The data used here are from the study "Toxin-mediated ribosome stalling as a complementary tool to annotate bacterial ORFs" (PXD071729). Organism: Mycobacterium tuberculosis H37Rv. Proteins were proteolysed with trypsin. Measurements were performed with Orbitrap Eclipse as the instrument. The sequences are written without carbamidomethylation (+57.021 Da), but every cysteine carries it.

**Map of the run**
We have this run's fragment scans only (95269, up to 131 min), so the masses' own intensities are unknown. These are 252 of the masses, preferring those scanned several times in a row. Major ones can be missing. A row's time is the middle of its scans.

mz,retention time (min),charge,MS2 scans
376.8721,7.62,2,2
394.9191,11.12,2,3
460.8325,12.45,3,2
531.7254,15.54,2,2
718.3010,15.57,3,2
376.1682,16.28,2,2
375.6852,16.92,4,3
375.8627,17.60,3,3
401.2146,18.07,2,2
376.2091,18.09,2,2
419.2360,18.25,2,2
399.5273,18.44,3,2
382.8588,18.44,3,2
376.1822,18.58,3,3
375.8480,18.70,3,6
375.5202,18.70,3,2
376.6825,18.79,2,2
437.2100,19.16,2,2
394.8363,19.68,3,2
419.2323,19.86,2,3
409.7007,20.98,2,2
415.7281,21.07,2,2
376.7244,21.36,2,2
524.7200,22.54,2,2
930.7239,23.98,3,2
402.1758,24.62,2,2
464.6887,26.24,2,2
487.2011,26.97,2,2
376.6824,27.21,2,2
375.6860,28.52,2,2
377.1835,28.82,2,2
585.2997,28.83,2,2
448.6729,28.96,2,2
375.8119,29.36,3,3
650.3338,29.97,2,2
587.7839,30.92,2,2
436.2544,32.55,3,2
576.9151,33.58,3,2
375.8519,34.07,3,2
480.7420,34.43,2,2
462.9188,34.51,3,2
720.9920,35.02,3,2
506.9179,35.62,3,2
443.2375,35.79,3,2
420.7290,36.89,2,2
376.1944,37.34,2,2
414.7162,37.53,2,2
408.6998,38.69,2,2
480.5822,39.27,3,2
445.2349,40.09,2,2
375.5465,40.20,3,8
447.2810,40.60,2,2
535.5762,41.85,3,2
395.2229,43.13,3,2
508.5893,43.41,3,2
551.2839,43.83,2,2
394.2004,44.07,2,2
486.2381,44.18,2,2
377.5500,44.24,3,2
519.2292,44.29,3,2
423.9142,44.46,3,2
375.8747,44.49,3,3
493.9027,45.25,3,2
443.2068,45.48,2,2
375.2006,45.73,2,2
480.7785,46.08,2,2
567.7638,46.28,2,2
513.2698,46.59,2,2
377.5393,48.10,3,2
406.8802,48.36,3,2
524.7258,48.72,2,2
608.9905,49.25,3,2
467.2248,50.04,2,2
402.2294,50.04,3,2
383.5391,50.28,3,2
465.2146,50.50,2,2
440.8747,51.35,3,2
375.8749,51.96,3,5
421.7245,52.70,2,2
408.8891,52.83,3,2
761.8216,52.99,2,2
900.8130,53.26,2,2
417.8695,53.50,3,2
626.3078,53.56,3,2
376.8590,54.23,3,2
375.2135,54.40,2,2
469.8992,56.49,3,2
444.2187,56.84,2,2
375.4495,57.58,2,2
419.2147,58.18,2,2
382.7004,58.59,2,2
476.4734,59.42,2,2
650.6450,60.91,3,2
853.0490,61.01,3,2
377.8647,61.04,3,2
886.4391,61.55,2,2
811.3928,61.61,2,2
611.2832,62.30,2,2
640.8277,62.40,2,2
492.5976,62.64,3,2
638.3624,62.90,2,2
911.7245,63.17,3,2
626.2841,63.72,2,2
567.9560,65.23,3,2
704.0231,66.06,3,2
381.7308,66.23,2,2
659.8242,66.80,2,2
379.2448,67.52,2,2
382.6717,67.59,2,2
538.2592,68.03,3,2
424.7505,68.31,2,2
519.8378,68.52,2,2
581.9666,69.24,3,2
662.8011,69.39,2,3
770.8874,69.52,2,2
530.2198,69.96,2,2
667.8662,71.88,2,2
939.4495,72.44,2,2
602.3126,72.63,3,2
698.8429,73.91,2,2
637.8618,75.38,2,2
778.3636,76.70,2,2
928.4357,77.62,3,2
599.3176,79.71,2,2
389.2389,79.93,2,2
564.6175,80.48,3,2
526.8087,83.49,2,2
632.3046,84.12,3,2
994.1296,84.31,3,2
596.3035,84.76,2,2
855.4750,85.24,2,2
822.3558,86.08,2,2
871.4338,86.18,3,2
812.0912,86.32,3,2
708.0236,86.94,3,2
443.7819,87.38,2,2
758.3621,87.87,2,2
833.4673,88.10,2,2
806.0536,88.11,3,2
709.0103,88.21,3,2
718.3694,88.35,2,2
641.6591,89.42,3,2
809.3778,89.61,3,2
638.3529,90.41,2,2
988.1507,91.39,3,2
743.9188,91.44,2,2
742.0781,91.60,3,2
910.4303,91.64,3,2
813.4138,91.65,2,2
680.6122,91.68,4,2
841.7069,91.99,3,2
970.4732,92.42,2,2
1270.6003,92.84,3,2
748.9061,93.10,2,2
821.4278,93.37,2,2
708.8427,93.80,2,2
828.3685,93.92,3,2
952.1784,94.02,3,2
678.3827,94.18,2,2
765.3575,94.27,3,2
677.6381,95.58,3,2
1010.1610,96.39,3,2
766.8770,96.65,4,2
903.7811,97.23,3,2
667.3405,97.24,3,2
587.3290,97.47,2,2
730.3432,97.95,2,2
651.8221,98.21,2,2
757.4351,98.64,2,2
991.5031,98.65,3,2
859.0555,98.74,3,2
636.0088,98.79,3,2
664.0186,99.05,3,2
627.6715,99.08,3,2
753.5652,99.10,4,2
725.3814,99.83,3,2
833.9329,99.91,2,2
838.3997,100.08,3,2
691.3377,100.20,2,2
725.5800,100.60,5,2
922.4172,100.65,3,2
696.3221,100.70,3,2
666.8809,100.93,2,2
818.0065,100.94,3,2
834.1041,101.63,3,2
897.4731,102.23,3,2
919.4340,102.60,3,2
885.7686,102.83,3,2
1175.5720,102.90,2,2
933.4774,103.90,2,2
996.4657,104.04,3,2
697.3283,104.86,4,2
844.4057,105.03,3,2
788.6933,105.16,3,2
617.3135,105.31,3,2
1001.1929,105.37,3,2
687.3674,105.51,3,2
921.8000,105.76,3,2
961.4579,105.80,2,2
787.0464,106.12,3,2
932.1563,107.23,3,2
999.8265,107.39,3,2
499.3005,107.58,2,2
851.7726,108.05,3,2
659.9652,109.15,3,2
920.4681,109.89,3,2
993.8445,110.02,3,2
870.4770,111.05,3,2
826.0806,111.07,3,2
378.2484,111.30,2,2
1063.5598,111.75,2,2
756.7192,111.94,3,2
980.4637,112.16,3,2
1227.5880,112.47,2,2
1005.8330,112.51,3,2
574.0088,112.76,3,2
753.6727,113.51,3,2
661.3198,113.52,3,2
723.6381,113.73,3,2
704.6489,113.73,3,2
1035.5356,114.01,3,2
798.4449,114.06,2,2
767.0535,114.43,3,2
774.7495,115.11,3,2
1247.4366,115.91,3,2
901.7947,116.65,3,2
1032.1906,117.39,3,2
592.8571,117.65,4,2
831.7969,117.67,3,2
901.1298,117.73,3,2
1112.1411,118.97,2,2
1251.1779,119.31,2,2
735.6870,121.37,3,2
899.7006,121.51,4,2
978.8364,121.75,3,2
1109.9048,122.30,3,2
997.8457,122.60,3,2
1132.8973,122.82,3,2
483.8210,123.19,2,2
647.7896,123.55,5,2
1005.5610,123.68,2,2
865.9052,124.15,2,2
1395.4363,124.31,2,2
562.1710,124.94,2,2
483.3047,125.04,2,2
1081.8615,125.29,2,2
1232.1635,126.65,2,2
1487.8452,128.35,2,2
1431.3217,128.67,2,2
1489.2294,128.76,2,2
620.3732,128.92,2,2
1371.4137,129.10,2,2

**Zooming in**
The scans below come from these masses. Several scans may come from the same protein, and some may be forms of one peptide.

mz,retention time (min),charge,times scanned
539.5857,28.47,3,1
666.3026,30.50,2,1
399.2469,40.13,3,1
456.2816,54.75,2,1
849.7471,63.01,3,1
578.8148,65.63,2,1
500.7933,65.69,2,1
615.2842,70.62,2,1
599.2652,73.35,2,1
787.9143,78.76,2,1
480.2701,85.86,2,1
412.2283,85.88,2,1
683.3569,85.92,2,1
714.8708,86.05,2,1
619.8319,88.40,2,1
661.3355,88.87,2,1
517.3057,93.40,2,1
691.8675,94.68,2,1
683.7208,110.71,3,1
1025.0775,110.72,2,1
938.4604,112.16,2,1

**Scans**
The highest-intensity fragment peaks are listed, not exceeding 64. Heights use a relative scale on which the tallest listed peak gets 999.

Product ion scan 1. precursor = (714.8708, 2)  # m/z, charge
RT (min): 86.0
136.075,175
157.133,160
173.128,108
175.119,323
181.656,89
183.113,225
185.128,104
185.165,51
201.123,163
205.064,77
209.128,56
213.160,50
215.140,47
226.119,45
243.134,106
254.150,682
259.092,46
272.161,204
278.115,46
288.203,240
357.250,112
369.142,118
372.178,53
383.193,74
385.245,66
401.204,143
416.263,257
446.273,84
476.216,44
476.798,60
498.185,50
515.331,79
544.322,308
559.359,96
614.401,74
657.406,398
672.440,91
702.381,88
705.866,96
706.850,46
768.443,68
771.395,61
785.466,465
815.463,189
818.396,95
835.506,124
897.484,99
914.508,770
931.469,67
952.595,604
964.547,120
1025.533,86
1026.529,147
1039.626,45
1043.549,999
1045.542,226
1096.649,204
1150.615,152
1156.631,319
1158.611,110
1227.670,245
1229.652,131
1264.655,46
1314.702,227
ID: QAADEVIEAVDLR, strong, 90%; YNGEEYLILSAR as its M+1 isotope, very weak, 5%
The evidence is split between these peptides.
From: Probable conserved ATP-binding protein ABC transporter (Rv1687c, O33189)
Peak identities under the best match:
m/z 175.12: y1
m/z 288.20: y2
m/z 702.38: y6
m/z 815.46: y7
m/z 1158.61: y10
m/z 1229.65: y11
m/z 1026.53: b10
m/z 369.14: b4-NH3
m/z 498.19: b5-NH3
m/z 705.87: precursor-H2O^2

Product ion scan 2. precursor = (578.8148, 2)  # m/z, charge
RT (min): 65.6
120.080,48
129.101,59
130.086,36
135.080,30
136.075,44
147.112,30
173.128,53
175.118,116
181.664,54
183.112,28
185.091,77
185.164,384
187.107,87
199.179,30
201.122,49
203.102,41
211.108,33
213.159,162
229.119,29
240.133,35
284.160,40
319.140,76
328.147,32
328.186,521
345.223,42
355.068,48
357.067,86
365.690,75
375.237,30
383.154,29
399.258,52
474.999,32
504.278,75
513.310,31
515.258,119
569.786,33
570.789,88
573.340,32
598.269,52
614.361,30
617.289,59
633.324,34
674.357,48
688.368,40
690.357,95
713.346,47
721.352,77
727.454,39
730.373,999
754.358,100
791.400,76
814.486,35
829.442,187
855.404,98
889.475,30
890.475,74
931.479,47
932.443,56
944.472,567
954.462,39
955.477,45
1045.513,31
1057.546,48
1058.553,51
ID: VLDVPEESIR, very strong, 99%
From: Conserved protein (Rv2405, P71738)
Peak identities:
m/z 175.12: y1
m/z 375.24: y3
m/z 504.28: y4
m/z 633.32: y5
m/z 730.37: y6
m/z 365.69: y6^2
m/z 829.44: y7
m/z 944.47: y8
m/z 1057.55: y9
m/z 213.16: b2
m/z 328.19: b3
m/z 713.35: y6-NH3
m/z 185.16: a2
m/z 173.13: internal-SI-CO
m/z 183.11: internal-SI-H2O
m/z 201.12: internal-SI
m/z 229.12: internal-LD
m/z 1058.55: y9+i

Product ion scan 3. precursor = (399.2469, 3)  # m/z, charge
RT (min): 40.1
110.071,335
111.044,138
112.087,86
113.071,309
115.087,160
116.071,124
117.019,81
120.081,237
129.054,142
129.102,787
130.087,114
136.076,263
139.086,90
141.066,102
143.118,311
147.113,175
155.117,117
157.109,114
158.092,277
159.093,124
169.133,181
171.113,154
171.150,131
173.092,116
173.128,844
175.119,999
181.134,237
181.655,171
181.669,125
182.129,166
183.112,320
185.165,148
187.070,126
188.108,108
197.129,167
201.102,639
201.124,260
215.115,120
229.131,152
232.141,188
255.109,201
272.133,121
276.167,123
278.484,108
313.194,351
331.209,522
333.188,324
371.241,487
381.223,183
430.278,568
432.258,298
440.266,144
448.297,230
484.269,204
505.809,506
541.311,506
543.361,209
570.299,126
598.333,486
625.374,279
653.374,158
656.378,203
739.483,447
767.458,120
ID: GKDRPVLVVGR, very strong, 99%
From: Conserved protein (Rv2405, P71738)
Peak identities:
m/z 175.12: y1
m/z 232.14: y2
m/z 331.21: y3
m/z 430.28: y4
m/z 543.36: y5
m/z 739.48: y7
m/z 448.30: y8^2
m/z 505.81: y9^2
m/z 229.13: b4^2
m/z 653.37: b6
m/z 157.11: y1-H2O
m/z 158.09: y1-NH3
m/z 215.12: y2-NH3
m/z 625.37: a6
m/z 112.09: imm. R-NH3

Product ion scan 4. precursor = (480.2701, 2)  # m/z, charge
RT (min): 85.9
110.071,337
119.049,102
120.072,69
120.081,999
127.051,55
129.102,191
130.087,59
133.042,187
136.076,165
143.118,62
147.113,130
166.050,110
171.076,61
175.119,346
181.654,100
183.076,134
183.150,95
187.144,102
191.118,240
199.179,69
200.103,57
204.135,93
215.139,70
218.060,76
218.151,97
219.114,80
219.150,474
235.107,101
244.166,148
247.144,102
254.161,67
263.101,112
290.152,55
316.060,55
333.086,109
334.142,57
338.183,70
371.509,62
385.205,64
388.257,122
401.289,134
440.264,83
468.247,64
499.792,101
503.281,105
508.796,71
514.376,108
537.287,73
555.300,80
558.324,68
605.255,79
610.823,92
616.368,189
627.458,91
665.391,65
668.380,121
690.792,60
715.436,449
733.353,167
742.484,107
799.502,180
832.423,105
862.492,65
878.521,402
ID: CGDLLLLR, very strong, 99%
From: Probable conserved ATP-binding protein ABC transporter (Rv1687c, O33189)
Peak identities:
m/z 175.12: y1
m/z 401.29: y3
m/z 514.38: y4
m/z 627.46: y5
m/z 742.48: y6
m/z 799.50: y7
m/z 218.06: b2
m/z 333.09: b3
m/z 133.04: a1

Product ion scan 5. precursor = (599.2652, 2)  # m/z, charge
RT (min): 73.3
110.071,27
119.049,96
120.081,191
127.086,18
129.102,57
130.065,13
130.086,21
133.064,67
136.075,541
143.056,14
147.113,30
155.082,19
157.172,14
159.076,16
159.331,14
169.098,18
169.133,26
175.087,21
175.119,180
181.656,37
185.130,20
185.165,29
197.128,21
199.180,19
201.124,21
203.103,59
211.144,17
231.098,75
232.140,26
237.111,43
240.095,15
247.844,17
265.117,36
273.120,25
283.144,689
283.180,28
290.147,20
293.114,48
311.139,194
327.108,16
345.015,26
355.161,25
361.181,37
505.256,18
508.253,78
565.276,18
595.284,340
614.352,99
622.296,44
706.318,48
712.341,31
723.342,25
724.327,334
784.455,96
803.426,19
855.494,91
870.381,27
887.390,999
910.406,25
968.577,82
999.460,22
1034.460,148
ID: YFYESFADR, very strong, 99%
From: Conserved protein (Rv0825c, O53836)
Peak identities:
m/z 175.12: y1
m/z 290.15: y2
m/z 361.18: y3
m/z 508.25: y4
m/z 595.28: y5
m/z 724.33: y6
m/z 887.39: y7
m/z 1034.46: y8
m/z 311.14: b2
m/z 273.12: y2-NH3
m/z 706.32: y6-H2O
m/z 283.14: a2
m/z 265.12: internal-YE-CO
m/z 293.11: internal-YE
m/z 120.08: imm. F
m/z 136.08: imm. Y
Likely co-fragmented peptide: TELAGLPQEIK, 2+, precursor 599.84. Ions: y1 147.11, b2 231.10, y5 614.35, y7 784.46, y8 855.49, y9 968.58

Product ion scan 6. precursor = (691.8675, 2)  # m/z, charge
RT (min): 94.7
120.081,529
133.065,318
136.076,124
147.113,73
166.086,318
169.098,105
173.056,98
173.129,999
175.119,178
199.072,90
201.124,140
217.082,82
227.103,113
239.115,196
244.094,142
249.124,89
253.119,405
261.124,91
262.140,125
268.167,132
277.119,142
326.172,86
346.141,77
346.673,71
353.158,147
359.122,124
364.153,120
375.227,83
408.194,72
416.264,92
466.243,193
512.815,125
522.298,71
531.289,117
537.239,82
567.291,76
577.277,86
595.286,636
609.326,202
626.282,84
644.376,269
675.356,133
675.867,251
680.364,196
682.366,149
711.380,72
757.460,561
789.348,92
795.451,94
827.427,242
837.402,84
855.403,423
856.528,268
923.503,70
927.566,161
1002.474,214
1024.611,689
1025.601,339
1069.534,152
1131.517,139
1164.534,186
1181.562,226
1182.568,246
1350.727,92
ID: DGADPAVIIDQLR, very strong, 99%
From: Probable conserved ATP-binding protein ABC transporter (Rv1687c, O33189)
Peak identities:
m/z 175.12: y1
m/z 416.26: y3
m/z 531.29: y4
m/z 644.38: y5
m/z 757.46: y6
m/z 856.53: y7
m/z 927.57: y8
m/z 1024.61: y9
m/z 512.82: y9^2
m/z 173.06: b2
m/z 244.09: b3
m/z 359.12: b4
m/z 626.28: b7
m/z 268.17: internal-PAV
Likely co-fragmented peptide: SLNNQFASFIDK, 2+, precursor 692.35. Ions: y1 147.11, b2 201.12, y2 262.14, y3 375.23, y4 522.30, y5 609.33, y6 680.36, y7 827.43, y9 1069.53

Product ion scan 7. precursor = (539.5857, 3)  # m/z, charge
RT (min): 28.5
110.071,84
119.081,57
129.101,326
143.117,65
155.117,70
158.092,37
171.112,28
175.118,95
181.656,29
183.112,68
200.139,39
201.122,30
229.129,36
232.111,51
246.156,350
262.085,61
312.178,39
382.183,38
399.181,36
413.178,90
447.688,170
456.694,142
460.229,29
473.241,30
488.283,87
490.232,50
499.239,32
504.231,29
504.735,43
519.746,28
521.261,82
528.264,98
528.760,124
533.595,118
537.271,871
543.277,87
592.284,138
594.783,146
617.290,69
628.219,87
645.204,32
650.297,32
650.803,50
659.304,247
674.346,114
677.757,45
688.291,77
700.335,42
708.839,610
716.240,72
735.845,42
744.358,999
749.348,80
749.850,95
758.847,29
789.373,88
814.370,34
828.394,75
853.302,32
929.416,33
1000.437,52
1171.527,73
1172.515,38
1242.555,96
ID: ERGESEHSIPAGPHN, strong, 90%
From: Conserved protein (Rv0825c, O53836)
Peak identities:
m/z 592.28: y6
m/z 744.36: y14^2
m/z 688.29: b6
m/z 413.18: b7^2
m/z 456.69: b8^2
m/z 735.85: y14-NH3^2
m/z 447.69: b8-H2O^2
m/z 504.23: b9-H2O^2
m/z 460.23: internal-PAGPH
m/z 110.07: imm. H

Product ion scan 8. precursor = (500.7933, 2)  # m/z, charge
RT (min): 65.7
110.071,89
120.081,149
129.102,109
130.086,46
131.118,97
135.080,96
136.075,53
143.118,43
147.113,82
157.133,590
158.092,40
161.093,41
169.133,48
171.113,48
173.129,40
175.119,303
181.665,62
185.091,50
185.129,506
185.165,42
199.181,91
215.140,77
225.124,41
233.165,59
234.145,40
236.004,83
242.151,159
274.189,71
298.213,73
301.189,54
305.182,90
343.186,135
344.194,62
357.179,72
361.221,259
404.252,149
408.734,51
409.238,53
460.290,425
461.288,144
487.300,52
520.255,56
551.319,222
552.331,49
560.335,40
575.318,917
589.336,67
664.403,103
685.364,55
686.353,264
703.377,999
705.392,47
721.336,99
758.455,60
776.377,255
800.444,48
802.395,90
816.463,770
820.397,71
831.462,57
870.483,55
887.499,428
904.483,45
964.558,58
ID: LALQDVSVR, very strong, 99%
From: Probable conserved ATP-binding protein ABC transporter (Rv1687c, O33189)
Peak identities:
m/z 175.12: y1
m/z 274.19: y2
m/z 361.22: y3
m/z 460.29: y4
m/z 575.32: y5
m/z 703.38: y6
m/z 816.46: y7
m/z 408.73: y7^2
m/z 887.50: y8
m/z 185.13: b2
m/z 298.21: b3
m/z 158.09: y1-NH3
m/z 344.19: y3-NH3
m/z 685.36: y6-H2O
m/z 686.35: y6-NH3
m/z 343.19: y6-H2O^2
m/z 157.13: a2
m/z 242.15: internal-LQ
m/z 357.18: internal-LQD
m/z 409.24: y7^2+i

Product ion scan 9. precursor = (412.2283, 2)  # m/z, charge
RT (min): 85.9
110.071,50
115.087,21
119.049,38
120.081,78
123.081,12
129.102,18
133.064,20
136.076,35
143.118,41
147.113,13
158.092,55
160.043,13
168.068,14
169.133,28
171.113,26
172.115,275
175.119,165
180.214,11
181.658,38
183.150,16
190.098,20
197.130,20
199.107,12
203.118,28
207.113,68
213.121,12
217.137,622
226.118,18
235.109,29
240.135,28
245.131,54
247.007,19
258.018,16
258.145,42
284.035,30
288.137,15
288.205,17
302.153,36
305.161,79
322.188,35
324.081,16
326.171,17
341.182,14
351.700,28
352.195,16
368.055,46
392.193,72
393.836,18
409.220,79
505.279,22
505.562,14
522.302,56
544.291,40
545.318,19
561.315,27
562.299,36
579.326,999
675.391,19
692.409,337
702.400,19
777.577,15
ID: MLGLSFR, very strong, 99%
From: Conserved protein (Rv0580c, O53777)
Peak identities:
m/z 175.12: y1
m/z 322.19: y2
m/z 409.22: y3
m/z 522.30: y4
m/z 579.33: y5
m/z 692.41: y6
m/z 245.13: b2
m/z 302.15: b3
m/z 158.09: y1-NH3
m/z 305.16: y2-NH3
m/z 392.19: y3-NH3
m/z 505.28: y4-NH3
m/z 561.32: y5-H2O
m/z 562.30: y5-NH3
m/z 217.14: a2
m/z 143.12: internal-LG-CO
m/z 171.11: internal-LG
m/z 207.11: internal-SF-CO
m/z 235.11: internal-SF
m/z 240.14: internal-GLS-H2O
m/z 258.15: internal-GLS
m/z 120.08: imm. F

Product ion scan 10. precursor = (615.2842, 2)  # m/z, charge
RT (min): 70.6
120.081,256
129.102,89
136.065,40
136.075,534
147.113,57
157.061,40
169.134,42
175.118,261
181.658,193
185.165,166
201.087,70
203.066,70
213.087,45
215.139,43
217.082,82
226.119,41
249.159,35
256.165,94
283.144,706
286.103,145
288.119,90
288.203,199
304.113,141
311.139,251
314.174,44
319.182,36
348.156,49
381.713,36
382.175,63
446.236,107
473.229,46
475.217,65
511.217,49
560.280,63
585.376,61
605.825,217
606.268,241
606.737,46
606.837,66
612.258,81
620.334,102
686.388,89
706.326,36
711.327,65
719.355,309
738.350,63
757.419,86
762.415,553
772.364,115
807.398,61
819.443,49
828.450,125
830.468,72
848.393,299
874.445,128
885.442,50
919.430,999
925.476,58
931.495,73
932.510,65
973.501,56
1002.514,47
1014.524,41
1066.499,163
ID: YFAELCGVDR, very strong, 99%
From: Probable conserved ATP-binding protein ABC transporter (Rv1687c, O33189)
Peak identities:
m/z 175.12: y1
m/z 446.24: y4
m/z 606.27: y5
m/z 719.36: y6
m/z 848.39: y7
m/z 919.43: y8
m/z 1066.50: y9
m/z 311.14: b2
m/z 382.18: b3
m/z 511.22: b4
m/z 283.14: a2
m/z 201.09: internal-AE
m/z 348.16: internal-FAE
m/z 120.08: imm. F
m/z 136.08: imm. Y

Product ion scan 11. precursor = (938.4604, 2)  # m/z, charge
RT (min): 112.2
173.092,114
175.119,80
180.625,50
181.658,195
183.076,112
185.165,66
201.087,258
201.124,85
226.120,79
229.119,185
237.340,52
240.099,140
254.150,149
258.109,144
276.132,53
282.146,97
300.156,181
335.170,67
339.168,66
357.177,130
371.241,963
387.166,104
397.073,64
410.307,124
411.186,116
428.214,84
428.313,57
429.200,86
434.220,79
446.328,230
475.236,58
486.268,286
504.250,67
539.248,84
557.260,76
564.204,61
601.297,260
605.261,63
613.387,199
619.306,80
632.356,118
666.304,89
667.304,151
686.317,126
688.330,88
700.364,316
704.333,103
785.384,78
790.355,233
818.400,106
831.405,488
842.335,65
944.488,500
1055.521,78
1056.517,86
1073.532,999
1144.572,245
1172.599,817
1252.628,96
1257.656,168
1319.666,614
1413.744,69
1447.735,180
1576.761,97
ID: EAVEQFVELMVDDPVR, very strong, 99%
From: Conserved protein (Rv0825c, O53836)
Peak identities:
m/z 175.12: y1
m/z 371.24: y3
m/z 486.27: y4
m/z 601.30: y5
m/z 700.36: y6
m/z 831.41: y7
m/z 944.49: y8
m/z 1073.53: y9
m/z 1172.60: y10
m/z 1319.67: y11
m/z 1447.74: y12
m/z 1576.76: y13
m/z 201.09: b2
m/z 300.16: b3
m/z 429.20: b4
m/z 557.26: b5
m/z 704.33: b6
m/z 1055.52: y9-H2O
m/z 183.08: b2-H2O
m/z 282.15: b3-H2O
m/z 411.19: b4-H2O
m/z 539.25: b5-H2O
m/z 686.32: b6-H2O
m/z 785.38: b7-H2O
m/z 173.09: a2
m/z 201.12: internal-VE-CO
m/z 229.12: internal-VE
m/z 240.10: internal-EQ-H2O
m/z 258.11: internal-EQ
m/z 339.17: internal-VEQ-H2O
m/z 357.18: internal-VEQ
m/z 428.21: internal-AVEQ
m/z 504.25: internal-VEQF
m/z 1056.52: y9-H2O+i

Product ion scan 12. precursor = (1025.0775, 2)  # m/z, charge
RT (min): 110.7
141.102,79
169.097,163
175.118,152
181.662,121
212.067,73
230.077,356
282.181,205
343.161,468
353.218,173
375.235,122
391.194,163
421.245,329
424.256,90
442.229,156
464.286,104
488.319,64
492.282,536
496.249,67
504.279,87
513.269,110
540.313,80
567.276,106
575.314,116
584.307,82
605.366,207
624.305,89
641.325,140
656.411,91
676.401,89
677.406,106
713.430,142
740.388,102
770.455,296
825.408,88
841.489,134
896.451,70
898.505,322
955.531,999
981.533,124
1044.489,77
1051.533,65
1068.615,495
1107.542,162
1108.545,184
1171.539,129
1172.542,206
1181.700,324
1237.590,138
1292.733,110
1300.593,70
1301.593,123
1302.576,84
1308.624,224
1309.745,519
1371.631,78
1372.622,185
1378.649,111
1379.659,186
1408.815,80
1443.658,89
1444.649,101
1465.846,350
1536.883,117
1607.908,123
ID: DNLVAAGVQLLGGAGGPALTVR, very strong, 99%
From: Conserved protein (Rv0825c, O53836)
Peak identities:
m/z 175.12: y1
m/z 375.24: y3
m/z 488.32: y4
m/z 656.41: y6
m/z 713.43: y7
m/z 770.46: y8
m/z 841.49: y9
m/z 898.51: y10
m/z 955.53: y11
m/z 1068.62: y12
m/z 1181.70: y13
m/z 1408.82: y15
m/z 1465.85: y16
m/z 1536.88: y17
m/z 1607.91: y18
m/z 230.08: b2
m/z 343.16: b3
m/z 442.23: b4
m/z 513.27: b5
m/z 584.31: b6
m/z 641.33: b7
m/z 740.39: b8
m/z 981.53: b10
m/z 1292.73: y14-NH3
m/z 212.07: b2-H2O
m/z 567.28: b6-NH3
m/z 624.31: b7-NH3
m/z 141.10: internal-PA-CO
m/z 169.10: internal-PA
m/z 282.18: internal-PAL

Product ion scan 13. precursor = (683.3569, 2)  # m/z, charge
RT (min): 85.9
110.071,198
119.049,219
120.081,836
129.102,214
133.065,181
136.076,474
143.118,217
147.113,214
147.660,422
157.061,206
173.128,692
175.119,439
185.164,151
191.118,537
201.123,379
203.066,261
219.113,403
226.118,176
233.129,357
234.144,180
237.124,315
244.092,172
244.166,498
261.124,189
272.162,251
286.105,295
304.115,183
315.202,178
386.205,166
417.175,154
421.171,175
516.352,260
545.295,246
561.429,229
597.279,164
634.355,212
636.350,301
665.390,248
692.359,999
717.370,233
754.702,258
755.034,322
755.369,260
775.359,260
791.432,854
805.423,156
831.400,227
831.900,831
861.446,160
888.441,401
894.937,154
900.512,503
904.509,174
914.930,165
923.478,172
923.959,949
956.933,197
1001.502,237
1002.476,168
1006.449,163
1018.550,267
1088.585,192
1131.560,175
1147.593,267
ID: FAENLVFTEAPK, very strong, 99%
From: Conserved protein (Rv2405, P71738)
Peak identities:
m/z 147.11: y1
m/z 244.17: y2
m/z 315.20: y3
m/z 545.30: y5
m/z 692.36: y6
m/z 791.43: y7
m/z 904.51: y8
m/z 1018.55: y9
m/z 1147.59: y10
m/z 219.11: b2
m/z 129.10: y1-H2O
m/z 191.12: a2
m/z 120.08: imm. F

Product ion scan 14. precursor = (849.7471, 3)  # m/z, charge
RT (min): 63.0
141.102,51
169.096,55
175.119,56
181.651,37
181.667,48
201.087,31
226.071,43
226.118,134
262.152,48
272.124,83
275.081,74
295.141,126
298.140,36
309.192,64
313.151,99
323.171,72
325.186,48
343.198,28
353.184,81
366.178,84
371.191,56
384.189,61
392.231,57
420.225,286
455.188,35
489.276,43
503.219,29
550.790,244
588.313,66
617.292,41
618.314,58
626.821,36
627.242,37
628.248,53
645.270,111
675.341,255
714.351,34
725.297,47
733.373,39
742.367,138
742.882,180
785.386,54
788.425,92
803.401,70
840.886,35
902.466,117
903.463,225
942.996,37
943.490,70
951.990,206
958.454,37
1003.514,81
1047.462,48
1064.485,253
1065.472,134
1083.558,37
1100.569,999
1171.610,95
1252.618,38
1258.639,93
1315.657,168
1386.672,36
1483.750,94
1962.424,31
ID: EAAVCNPPPQPAGSAPTNLGEQVSR, very strong, 99%
From: Cell envelope integrity protein Cei (cei, I6Y1I5)
Peak identities:
m/z 175.12: y1
m/z 262.15: y2
m/z 489.28: y4
m/z 618.31: y5
m/z 675.34: y6
m/z 788.43: y7
m/z 902.47: y8
m/z 1003.51: y9
m/z 1100.57: y10
m/z 550.79: y10^2
m/z 1171.61: y11
m/z 1258.64: y12
m/z 1315.66: y13
m/z 1386.67: y14
m/z 1483.75: y15
m/z 742.37: y15^2
m/z 903.46: y18^2
m/z 951.99: y19^2
m/z 201.09: b2
m/z 272.12: b3
m/z 371.19: b4
m/z 645.27: b6
m/z 1064.49: b10
m/z 1083.56: y10-NH3
m/z 733.37: y15-H2O^2
m/z 943.00: y19-H2O^2
m/z 943.49: y19-NH3^2
m/z 353.18: b4-H2O
m/z 628.25: b6-NH3
m/z 725.30: b7-NH3
m/z 1047.46: b10-NH3
m/z 343.20: a4
m/z 141.10: internal-PA-CO
m/z 169.10: internal-PA
m/z 226.12: internal-PQ
m/z 275.08: internal-CN
m/z 295.14: internal-PTN-H2O
m/z 313.15: internal-PTN
m/z 323.17: internal-PPQ
m/z 384.19: internal-APTN
m/z 420.23: internal-PPPQ
m/z 588.31: internal-PPPQPA

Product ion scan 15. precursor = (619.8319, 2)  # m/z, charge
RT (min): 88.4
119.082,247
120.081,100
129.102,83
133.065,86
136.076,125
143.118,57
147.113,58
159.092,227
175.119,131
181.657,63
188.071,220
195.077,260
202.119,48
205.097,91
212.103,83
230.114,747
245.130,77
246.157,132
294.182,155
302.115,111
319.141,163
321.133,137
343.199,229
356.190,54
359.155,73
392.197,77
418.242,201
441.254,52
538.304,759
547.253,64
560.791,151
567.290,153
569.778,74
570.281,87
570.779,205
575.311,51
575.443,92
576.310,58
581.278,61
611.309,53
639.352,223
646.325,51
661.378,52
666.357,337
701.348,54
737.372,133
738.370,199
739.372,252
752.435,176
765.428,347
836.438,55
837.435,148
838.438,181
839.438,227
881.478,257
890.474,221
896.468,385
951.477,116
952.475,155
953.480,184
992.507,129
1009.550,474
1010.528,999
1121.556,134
ID: TQLMVVSFTGR, very strong, 99%
From: Conserved protein (Rv0580c, O53777)
Peak identities:
m/z 175.12: y1
m/z 567.29: y5
m/z 666.36: y6
m/z 765.43: y7
m/z 896.47: y8
m/z 1009.55: y9
m/z 230.11: b2
m/z 343.20: b3
m/z 560.79: y10-NH3^2
m/z 212.10: b2-H2O
m/z 202.12: a2
m/z 120.08: imm. F

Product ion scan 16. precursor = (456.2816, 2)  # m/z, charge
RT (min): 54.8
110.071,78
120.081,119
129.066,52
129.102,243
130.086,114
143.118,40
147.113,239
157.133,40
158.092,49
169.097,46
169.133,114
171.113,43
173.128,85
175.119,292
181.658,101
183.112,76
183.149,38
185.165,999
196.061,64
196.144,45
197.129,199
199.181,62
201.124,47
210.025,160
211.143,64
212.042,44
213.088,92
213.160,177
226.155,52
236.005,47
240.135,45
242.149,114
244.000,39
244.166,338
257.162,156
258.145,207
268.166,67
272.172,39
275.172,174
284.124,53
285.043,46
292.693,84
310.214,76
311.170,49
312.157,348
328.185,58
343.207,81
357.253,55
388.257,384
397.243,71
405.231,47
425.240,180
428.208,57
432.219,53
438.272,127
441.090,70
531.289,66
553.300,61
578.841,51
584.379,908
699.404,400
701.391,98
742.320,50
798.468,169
ID: IVDPVLQK, very strong, 99%
From: Conserved protein (Rv0825c, O53836)
Peak identities:
m/z 147.11: y1
m/z 275.17: y2
m/z 388.26: y3
m/z 244.17: y4^2
m/z 584.38: y5
m/z 292.69: y5^2
m/z 699.40: y6
m/z 798.47: y7
m/z 213.16: b2
m/z 328.19: b3
m/z 425.24: b4
m/z 129.10: y1-H2O
m/z 130.09: y1-NH3
m/z 257.16: y2-H2O
m/z 258.15: y2-NH3
m/z 185.17: a2
m/z 397.24: a4
m/z 169.13: internal-PV-CO
m/z 197.13: internal-PV
m/z 213.09: internal-DP
m/z 242.15: internal-LQ
m/z 310.21: internal-PVL
m/z 312.16: internal-VDP
m/z 438.27: internal-PVLQ

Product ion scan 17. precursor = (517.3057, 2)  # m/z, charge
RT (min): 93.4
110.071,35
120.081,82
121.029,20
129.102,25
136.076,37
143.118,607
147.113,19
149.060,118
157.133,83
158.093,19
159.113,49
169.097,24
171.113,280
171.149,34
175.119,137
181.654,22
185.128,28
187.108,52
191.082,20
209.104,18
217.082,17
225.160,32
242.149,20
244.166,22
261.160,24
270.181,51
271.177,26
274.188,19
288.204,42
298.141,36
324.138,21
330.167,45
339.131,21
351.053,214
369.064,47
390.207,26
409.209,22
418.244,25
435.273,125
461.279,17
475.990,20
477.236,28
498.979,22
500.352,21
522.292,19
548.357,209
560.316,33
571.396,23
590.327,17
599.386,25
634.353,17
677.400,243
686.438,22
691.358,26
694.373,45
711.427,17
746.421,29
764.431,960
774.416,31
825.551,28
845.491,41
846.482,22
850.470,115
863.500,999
ID: AVVSELFLR, very strong, 99%
From: Conserved protein (Rv0580c, O53777)
Peak identities:
m/z 175.12: y1
m/z 288.20: y2
m/z 435.27: y3
m/z 548.36: y4
m/z 677.40: y5
m/z 764.43: y6
m/z 863.50: y7
m/z 171.11: b2
m/z 270.18: b3
m/z 158.09: y1-NH3
m/z 271.18: y2-NH3
m/z 418.24: y3-NH3
m/z 845.49: y7-H2O
m/z 846.48: y7-NH3
m/z 143.12: a2
m/z 159.11: internal-VS-CO
m/z 169.10: internal-VS-H2O
m/z 187.11: internal-VS
m/z 217.08: internal-SE
m/z 261.16: internal-LF
m/z 330.17: internal-SEL
m/z 477.24: internal-SELF
m/z 120.08: imm. F

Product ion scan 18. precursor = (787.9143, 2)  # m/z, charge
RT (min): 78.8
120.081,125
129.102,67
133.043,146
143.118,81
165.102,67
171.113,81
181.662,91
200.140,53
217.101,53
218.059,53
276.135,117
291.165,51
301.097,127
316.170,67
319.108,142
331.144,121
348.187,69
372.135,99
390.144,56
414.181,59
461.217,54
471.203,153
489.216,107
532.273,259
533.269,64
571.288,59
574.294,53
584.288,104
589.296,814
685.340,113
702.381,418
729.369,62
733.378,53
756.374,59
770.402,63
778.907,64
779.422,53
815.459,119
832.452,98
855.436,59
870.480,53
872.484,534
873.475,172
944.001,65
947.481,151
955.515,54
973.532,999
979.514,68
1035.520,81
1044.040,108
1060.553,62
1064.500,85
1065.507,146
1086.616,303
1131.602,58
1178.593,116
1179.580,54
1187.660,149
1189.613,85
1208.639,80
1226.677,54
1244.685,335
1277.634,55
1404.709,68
ID: VACGTITGLLGPSGSGK, very strong, 99%
From: Probable conserved ATP-binding protein ABC transporter (Rv1687c, O33189)
Peak identities:
m/z 291.17: y3
m/z 348.19: y4
m/z 532.27: y6
m/z 589.30: y7
m/z 702.38: y8
m/z 815.46: y9
m/z 872.48: y10
m/z 973.53: y11
m/z 1086.62: y12
m/z 1187.66: y13
m/z 1244.69: y14
m/z 1404.71: y15
m/z 171.11: b2
m/z 331.14: b3
m/z 489.22: b5
m/z 129.10: y1-H2O
m/z 571.29: y7-H2O
m/z 955.52: y11-H2O
m/z 1226.68: y14-H2O
m/z 729.37: y16-H2O^2
m/z 471.20: b5-H2O
m/z 584.29: b6-H2O
m/z 685.34: b7-H2O
m/z 855.44: b9-H2O
m/z 143.12: a2
m/z 461.22: a5
m/z 778.91: precursor-H2O^2
m/z 218.06: internal-CG
m/z 301.10: internal-CGT-H2O
m/z 319.11: internal-CGT
m/z 390.14: internal-ACGT
m/z 133.04: imm. C(cam)

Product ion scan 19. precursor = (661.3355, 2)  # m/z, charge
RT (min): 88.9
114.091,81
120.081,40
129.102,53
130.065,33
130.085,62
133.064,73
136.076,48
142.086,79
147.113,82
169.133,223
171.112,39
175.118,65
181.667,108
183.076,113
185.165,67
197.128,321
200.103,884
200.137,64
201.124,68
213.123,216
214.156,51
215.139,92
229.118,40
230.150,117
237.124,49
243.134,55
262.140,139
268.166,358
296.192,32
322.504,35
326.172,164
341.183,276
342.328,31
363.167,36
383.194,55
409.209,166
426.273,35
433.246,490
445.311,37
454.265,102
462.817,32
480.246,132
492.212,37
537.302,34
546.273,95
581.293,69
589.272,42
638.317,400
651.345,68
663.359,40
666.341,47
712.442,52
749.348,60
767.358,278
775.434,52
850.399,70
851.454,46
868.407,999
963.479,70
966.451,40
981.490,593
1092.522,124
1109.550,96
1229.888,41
ID: (ac)-VAQITEGTAFDK, very strong, 99%
From: Cell envelope integrity protein Cei (cei, I6Y1I5)
Peak identities:
m/z 147.11: y1
m/z 262.14: y2
m/z 409.21: y3
m/z 480.25: y4
m/z 581.29: y5
m/z 638.32: y6
m/z 767.36: y7
m/z 868.41: y8
m/z 981.49: y9
m/z 1109.55: y10
m/z 142.09: b1
m/z 213.12: b2
m/z 341.18: b3
m/z 454.27: b4
m/z 129.10: y1-H2O
m/z 130.09: y1-NH3
m/z 749.35: y7-H2O
m/z 850.40: y8-H2O
m/z 963.48: y9-H2O
m/z 1092.52: y10-NH3
m/z 546.27: y10-H2O^2
m/z 537.30: b5-H2O
m/z 666.34: b6-H2O
m/z 114.09: a1
m/z 426.27: a4
m/z 197.13: internal-IT-H2O
m/z 200.10: internal-AQ
m/z 215.14: internal-IT
m/z 120.08: imm. F

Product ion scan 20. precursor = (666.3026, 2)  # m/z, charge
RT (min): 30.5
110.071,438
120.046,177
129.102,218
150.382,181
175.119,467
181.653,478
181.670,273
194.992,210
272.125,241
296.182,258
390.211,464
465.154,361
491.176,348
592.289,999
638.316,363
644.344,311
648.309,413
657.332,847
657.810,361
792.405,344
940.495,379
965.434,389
ID: GESEHSIPAGPHN, strong, 90%
From: Conserved protein (Rv0825c, O53836)
Peak identities:
m/z 592.29: y6
m/z 792.41: y8
m/z 965.43: b10
m/z 110.07: imm. H

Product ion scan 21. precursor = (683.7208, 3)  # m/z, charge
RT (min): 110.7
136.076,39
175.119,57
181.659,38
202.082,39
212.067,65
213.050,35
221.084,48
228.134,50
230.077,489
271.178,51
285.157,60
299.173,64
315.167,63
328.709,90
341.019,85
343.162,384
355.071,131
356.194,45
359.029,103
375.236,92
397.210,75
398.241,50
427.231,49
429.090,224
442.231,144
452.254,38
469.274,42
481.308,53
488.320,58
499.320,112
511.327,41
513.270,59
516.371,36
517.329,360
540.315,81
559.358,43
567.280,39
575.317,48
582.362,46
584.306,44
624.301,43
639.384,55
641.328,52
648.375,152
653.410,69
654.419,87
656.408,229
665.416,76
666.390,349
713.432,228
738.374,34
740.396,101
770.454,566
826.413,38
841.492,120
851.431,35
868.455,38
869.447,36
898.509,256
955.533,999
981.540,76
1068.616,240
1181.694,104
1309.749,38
Same neutral mass as scan 12, at another charge and at about the same time. The peaks in common include scan 12's y6, y7, y8, y9, y10, y11, y12 and y13.
ID: DNLVAAGVQLLGGAGGPALTVR, very strong, 99%
From: Conserved protein (Rv0825c, O53836)
Peak identities:
m/z 175.12: y1
m/z 375.24: y3
m/z 488.32: y4
m/z 559.36: y5
m/z 656.41: y6
m/z 328.71: y6^2
m/z 713.43: y7
m/z 770.45: y8
m/z 841.49: y9
m/z 898.51: y10
m/z 955.53: y11
m/z 1068.62: y12
m/z 1181.69: y13
m/z 230.08: b2
m/z 343.16: b3
m/z 442.23: b4
m/z 513.27: b5
m/z 584.31: b6
m/z 641.33: b7
m/z 740.40: b8
m/z 868.46: b9
m/z 981.54: b10
m/z 271.18: y5-H2O^2
m/z 639.38: y6-NH3
m/z 212.07: b2-H2O
m/z 213.05: b2-NH3
m/z 567.28: b6-NH3
m/z 624.30: b7-NH3
m/z 851.43: b9-NH3
m/z 202.08: a2
m/z 315.17: a3
m/z 228.13: internal-NL
m/z 285.16: internal-GVQ
m/z 299.17: internal-VAAG
m/z 356.19: internal-AGVQ
m/z 398.24: internal-NLVA

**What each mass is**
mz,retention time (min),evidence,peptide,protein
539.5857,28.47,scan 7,ERGESEHSIPAGPHN,Conserved protein (O53836)
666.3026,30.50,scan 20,GESEHSIPAGPHN,Conserved protein (O53836)
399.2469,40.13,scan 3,GKDRPVLVVGR,Conserved protein (P71738)
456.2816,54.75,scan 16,IVDPVLQK,Conserved protein (O53836)
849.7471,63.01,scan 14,EAAVCNPPPQPAGSAPTNLGEQVSR,cei
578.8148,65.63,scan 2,VLDVPEESIR,Conserved protein (P71738)
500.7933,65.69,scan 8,LALQDVSVR,Probable conserved ATP-binding protein ABC transporter (O33189)
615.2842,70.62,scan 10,YFAELCGVDR,Probable conserved ATP-binding protein ABC transporter (O33189)
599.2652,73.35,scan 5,YFYESFADR,Conserved protein (O53836)
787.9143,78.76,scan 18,VACGTITGLLGPSGSGK,Probable conserved ATP-binding protein ABC transporter (O33189)
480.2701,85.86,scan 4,CGDLLLLR,Probable conserved ATP-binding protein ABC transporter (O33189)
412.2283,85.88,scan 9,MLGLSFR,Conserved protein (O53777)
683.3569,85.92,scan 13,FAENLVFTEAPK,Conserved protein (P71738)
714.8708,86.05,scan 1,QAADEVIEAVDLR,Probable conserved ATP-binding protein ABC transporter (O33189)
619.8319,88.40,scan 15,TQLMVVSFTGR,Conserved protein (O53777)
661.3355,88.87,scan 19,(ac)-VAQITEGTAFDK,cei
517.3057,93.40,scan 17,AVVSELFLR,Conserved protein (O53777)
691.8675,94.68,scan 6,DGADPAVIIDQLR,Probable conserved ATP-binding protein ABC transporter (O33189)
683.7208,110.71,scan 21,DNLVAAGVQLLGGAGGPALTVR,Conserved protein (O53836)
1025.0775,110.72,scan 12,DNLVAAGVQLLGGAGGPALTVR,Conserved protein (O53836)
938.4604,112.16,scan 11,EAVEQFVELMVDDPVR,Conserved protein (O53836)

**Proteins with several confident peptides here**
- Scans 1, 4, 6, 8, 10 and 18: 6 peptides of Probable conserved ATP-binding protein ABC transporter (Rv1687c, O33189). These scans cover residues 12-24, 31-56, 111-133 and 208-215 of its 255 residues.
- Scans 2, 3 and 13: 3 peptides of Conserved protein (Rv2405, P71738). These scans cover residues 4-15, 101-111 and 155-164 of its 189 residues.
- Scans 5, 7, 11, 12, 16, 20 and 21: 6 peptides of Conserved protein (Rv0825c, O53836). These scans cover residues 24-45, 57-65, 92-107, 143-150 and 199-213 of its 213 residues.
- Scans 9, 15 and 17: 3 peptides of Conserved protein (Rv0580c, O53777). These scans cover residues 39-49, 106-114 and 127-133 of its 163 residues.
- Scans 14 and 19: 2 peptides of Cell envelope integrity protein Cei (cei, I6Y1I5). These scans cover residues 2-13 and 53-77 of its 216 residues.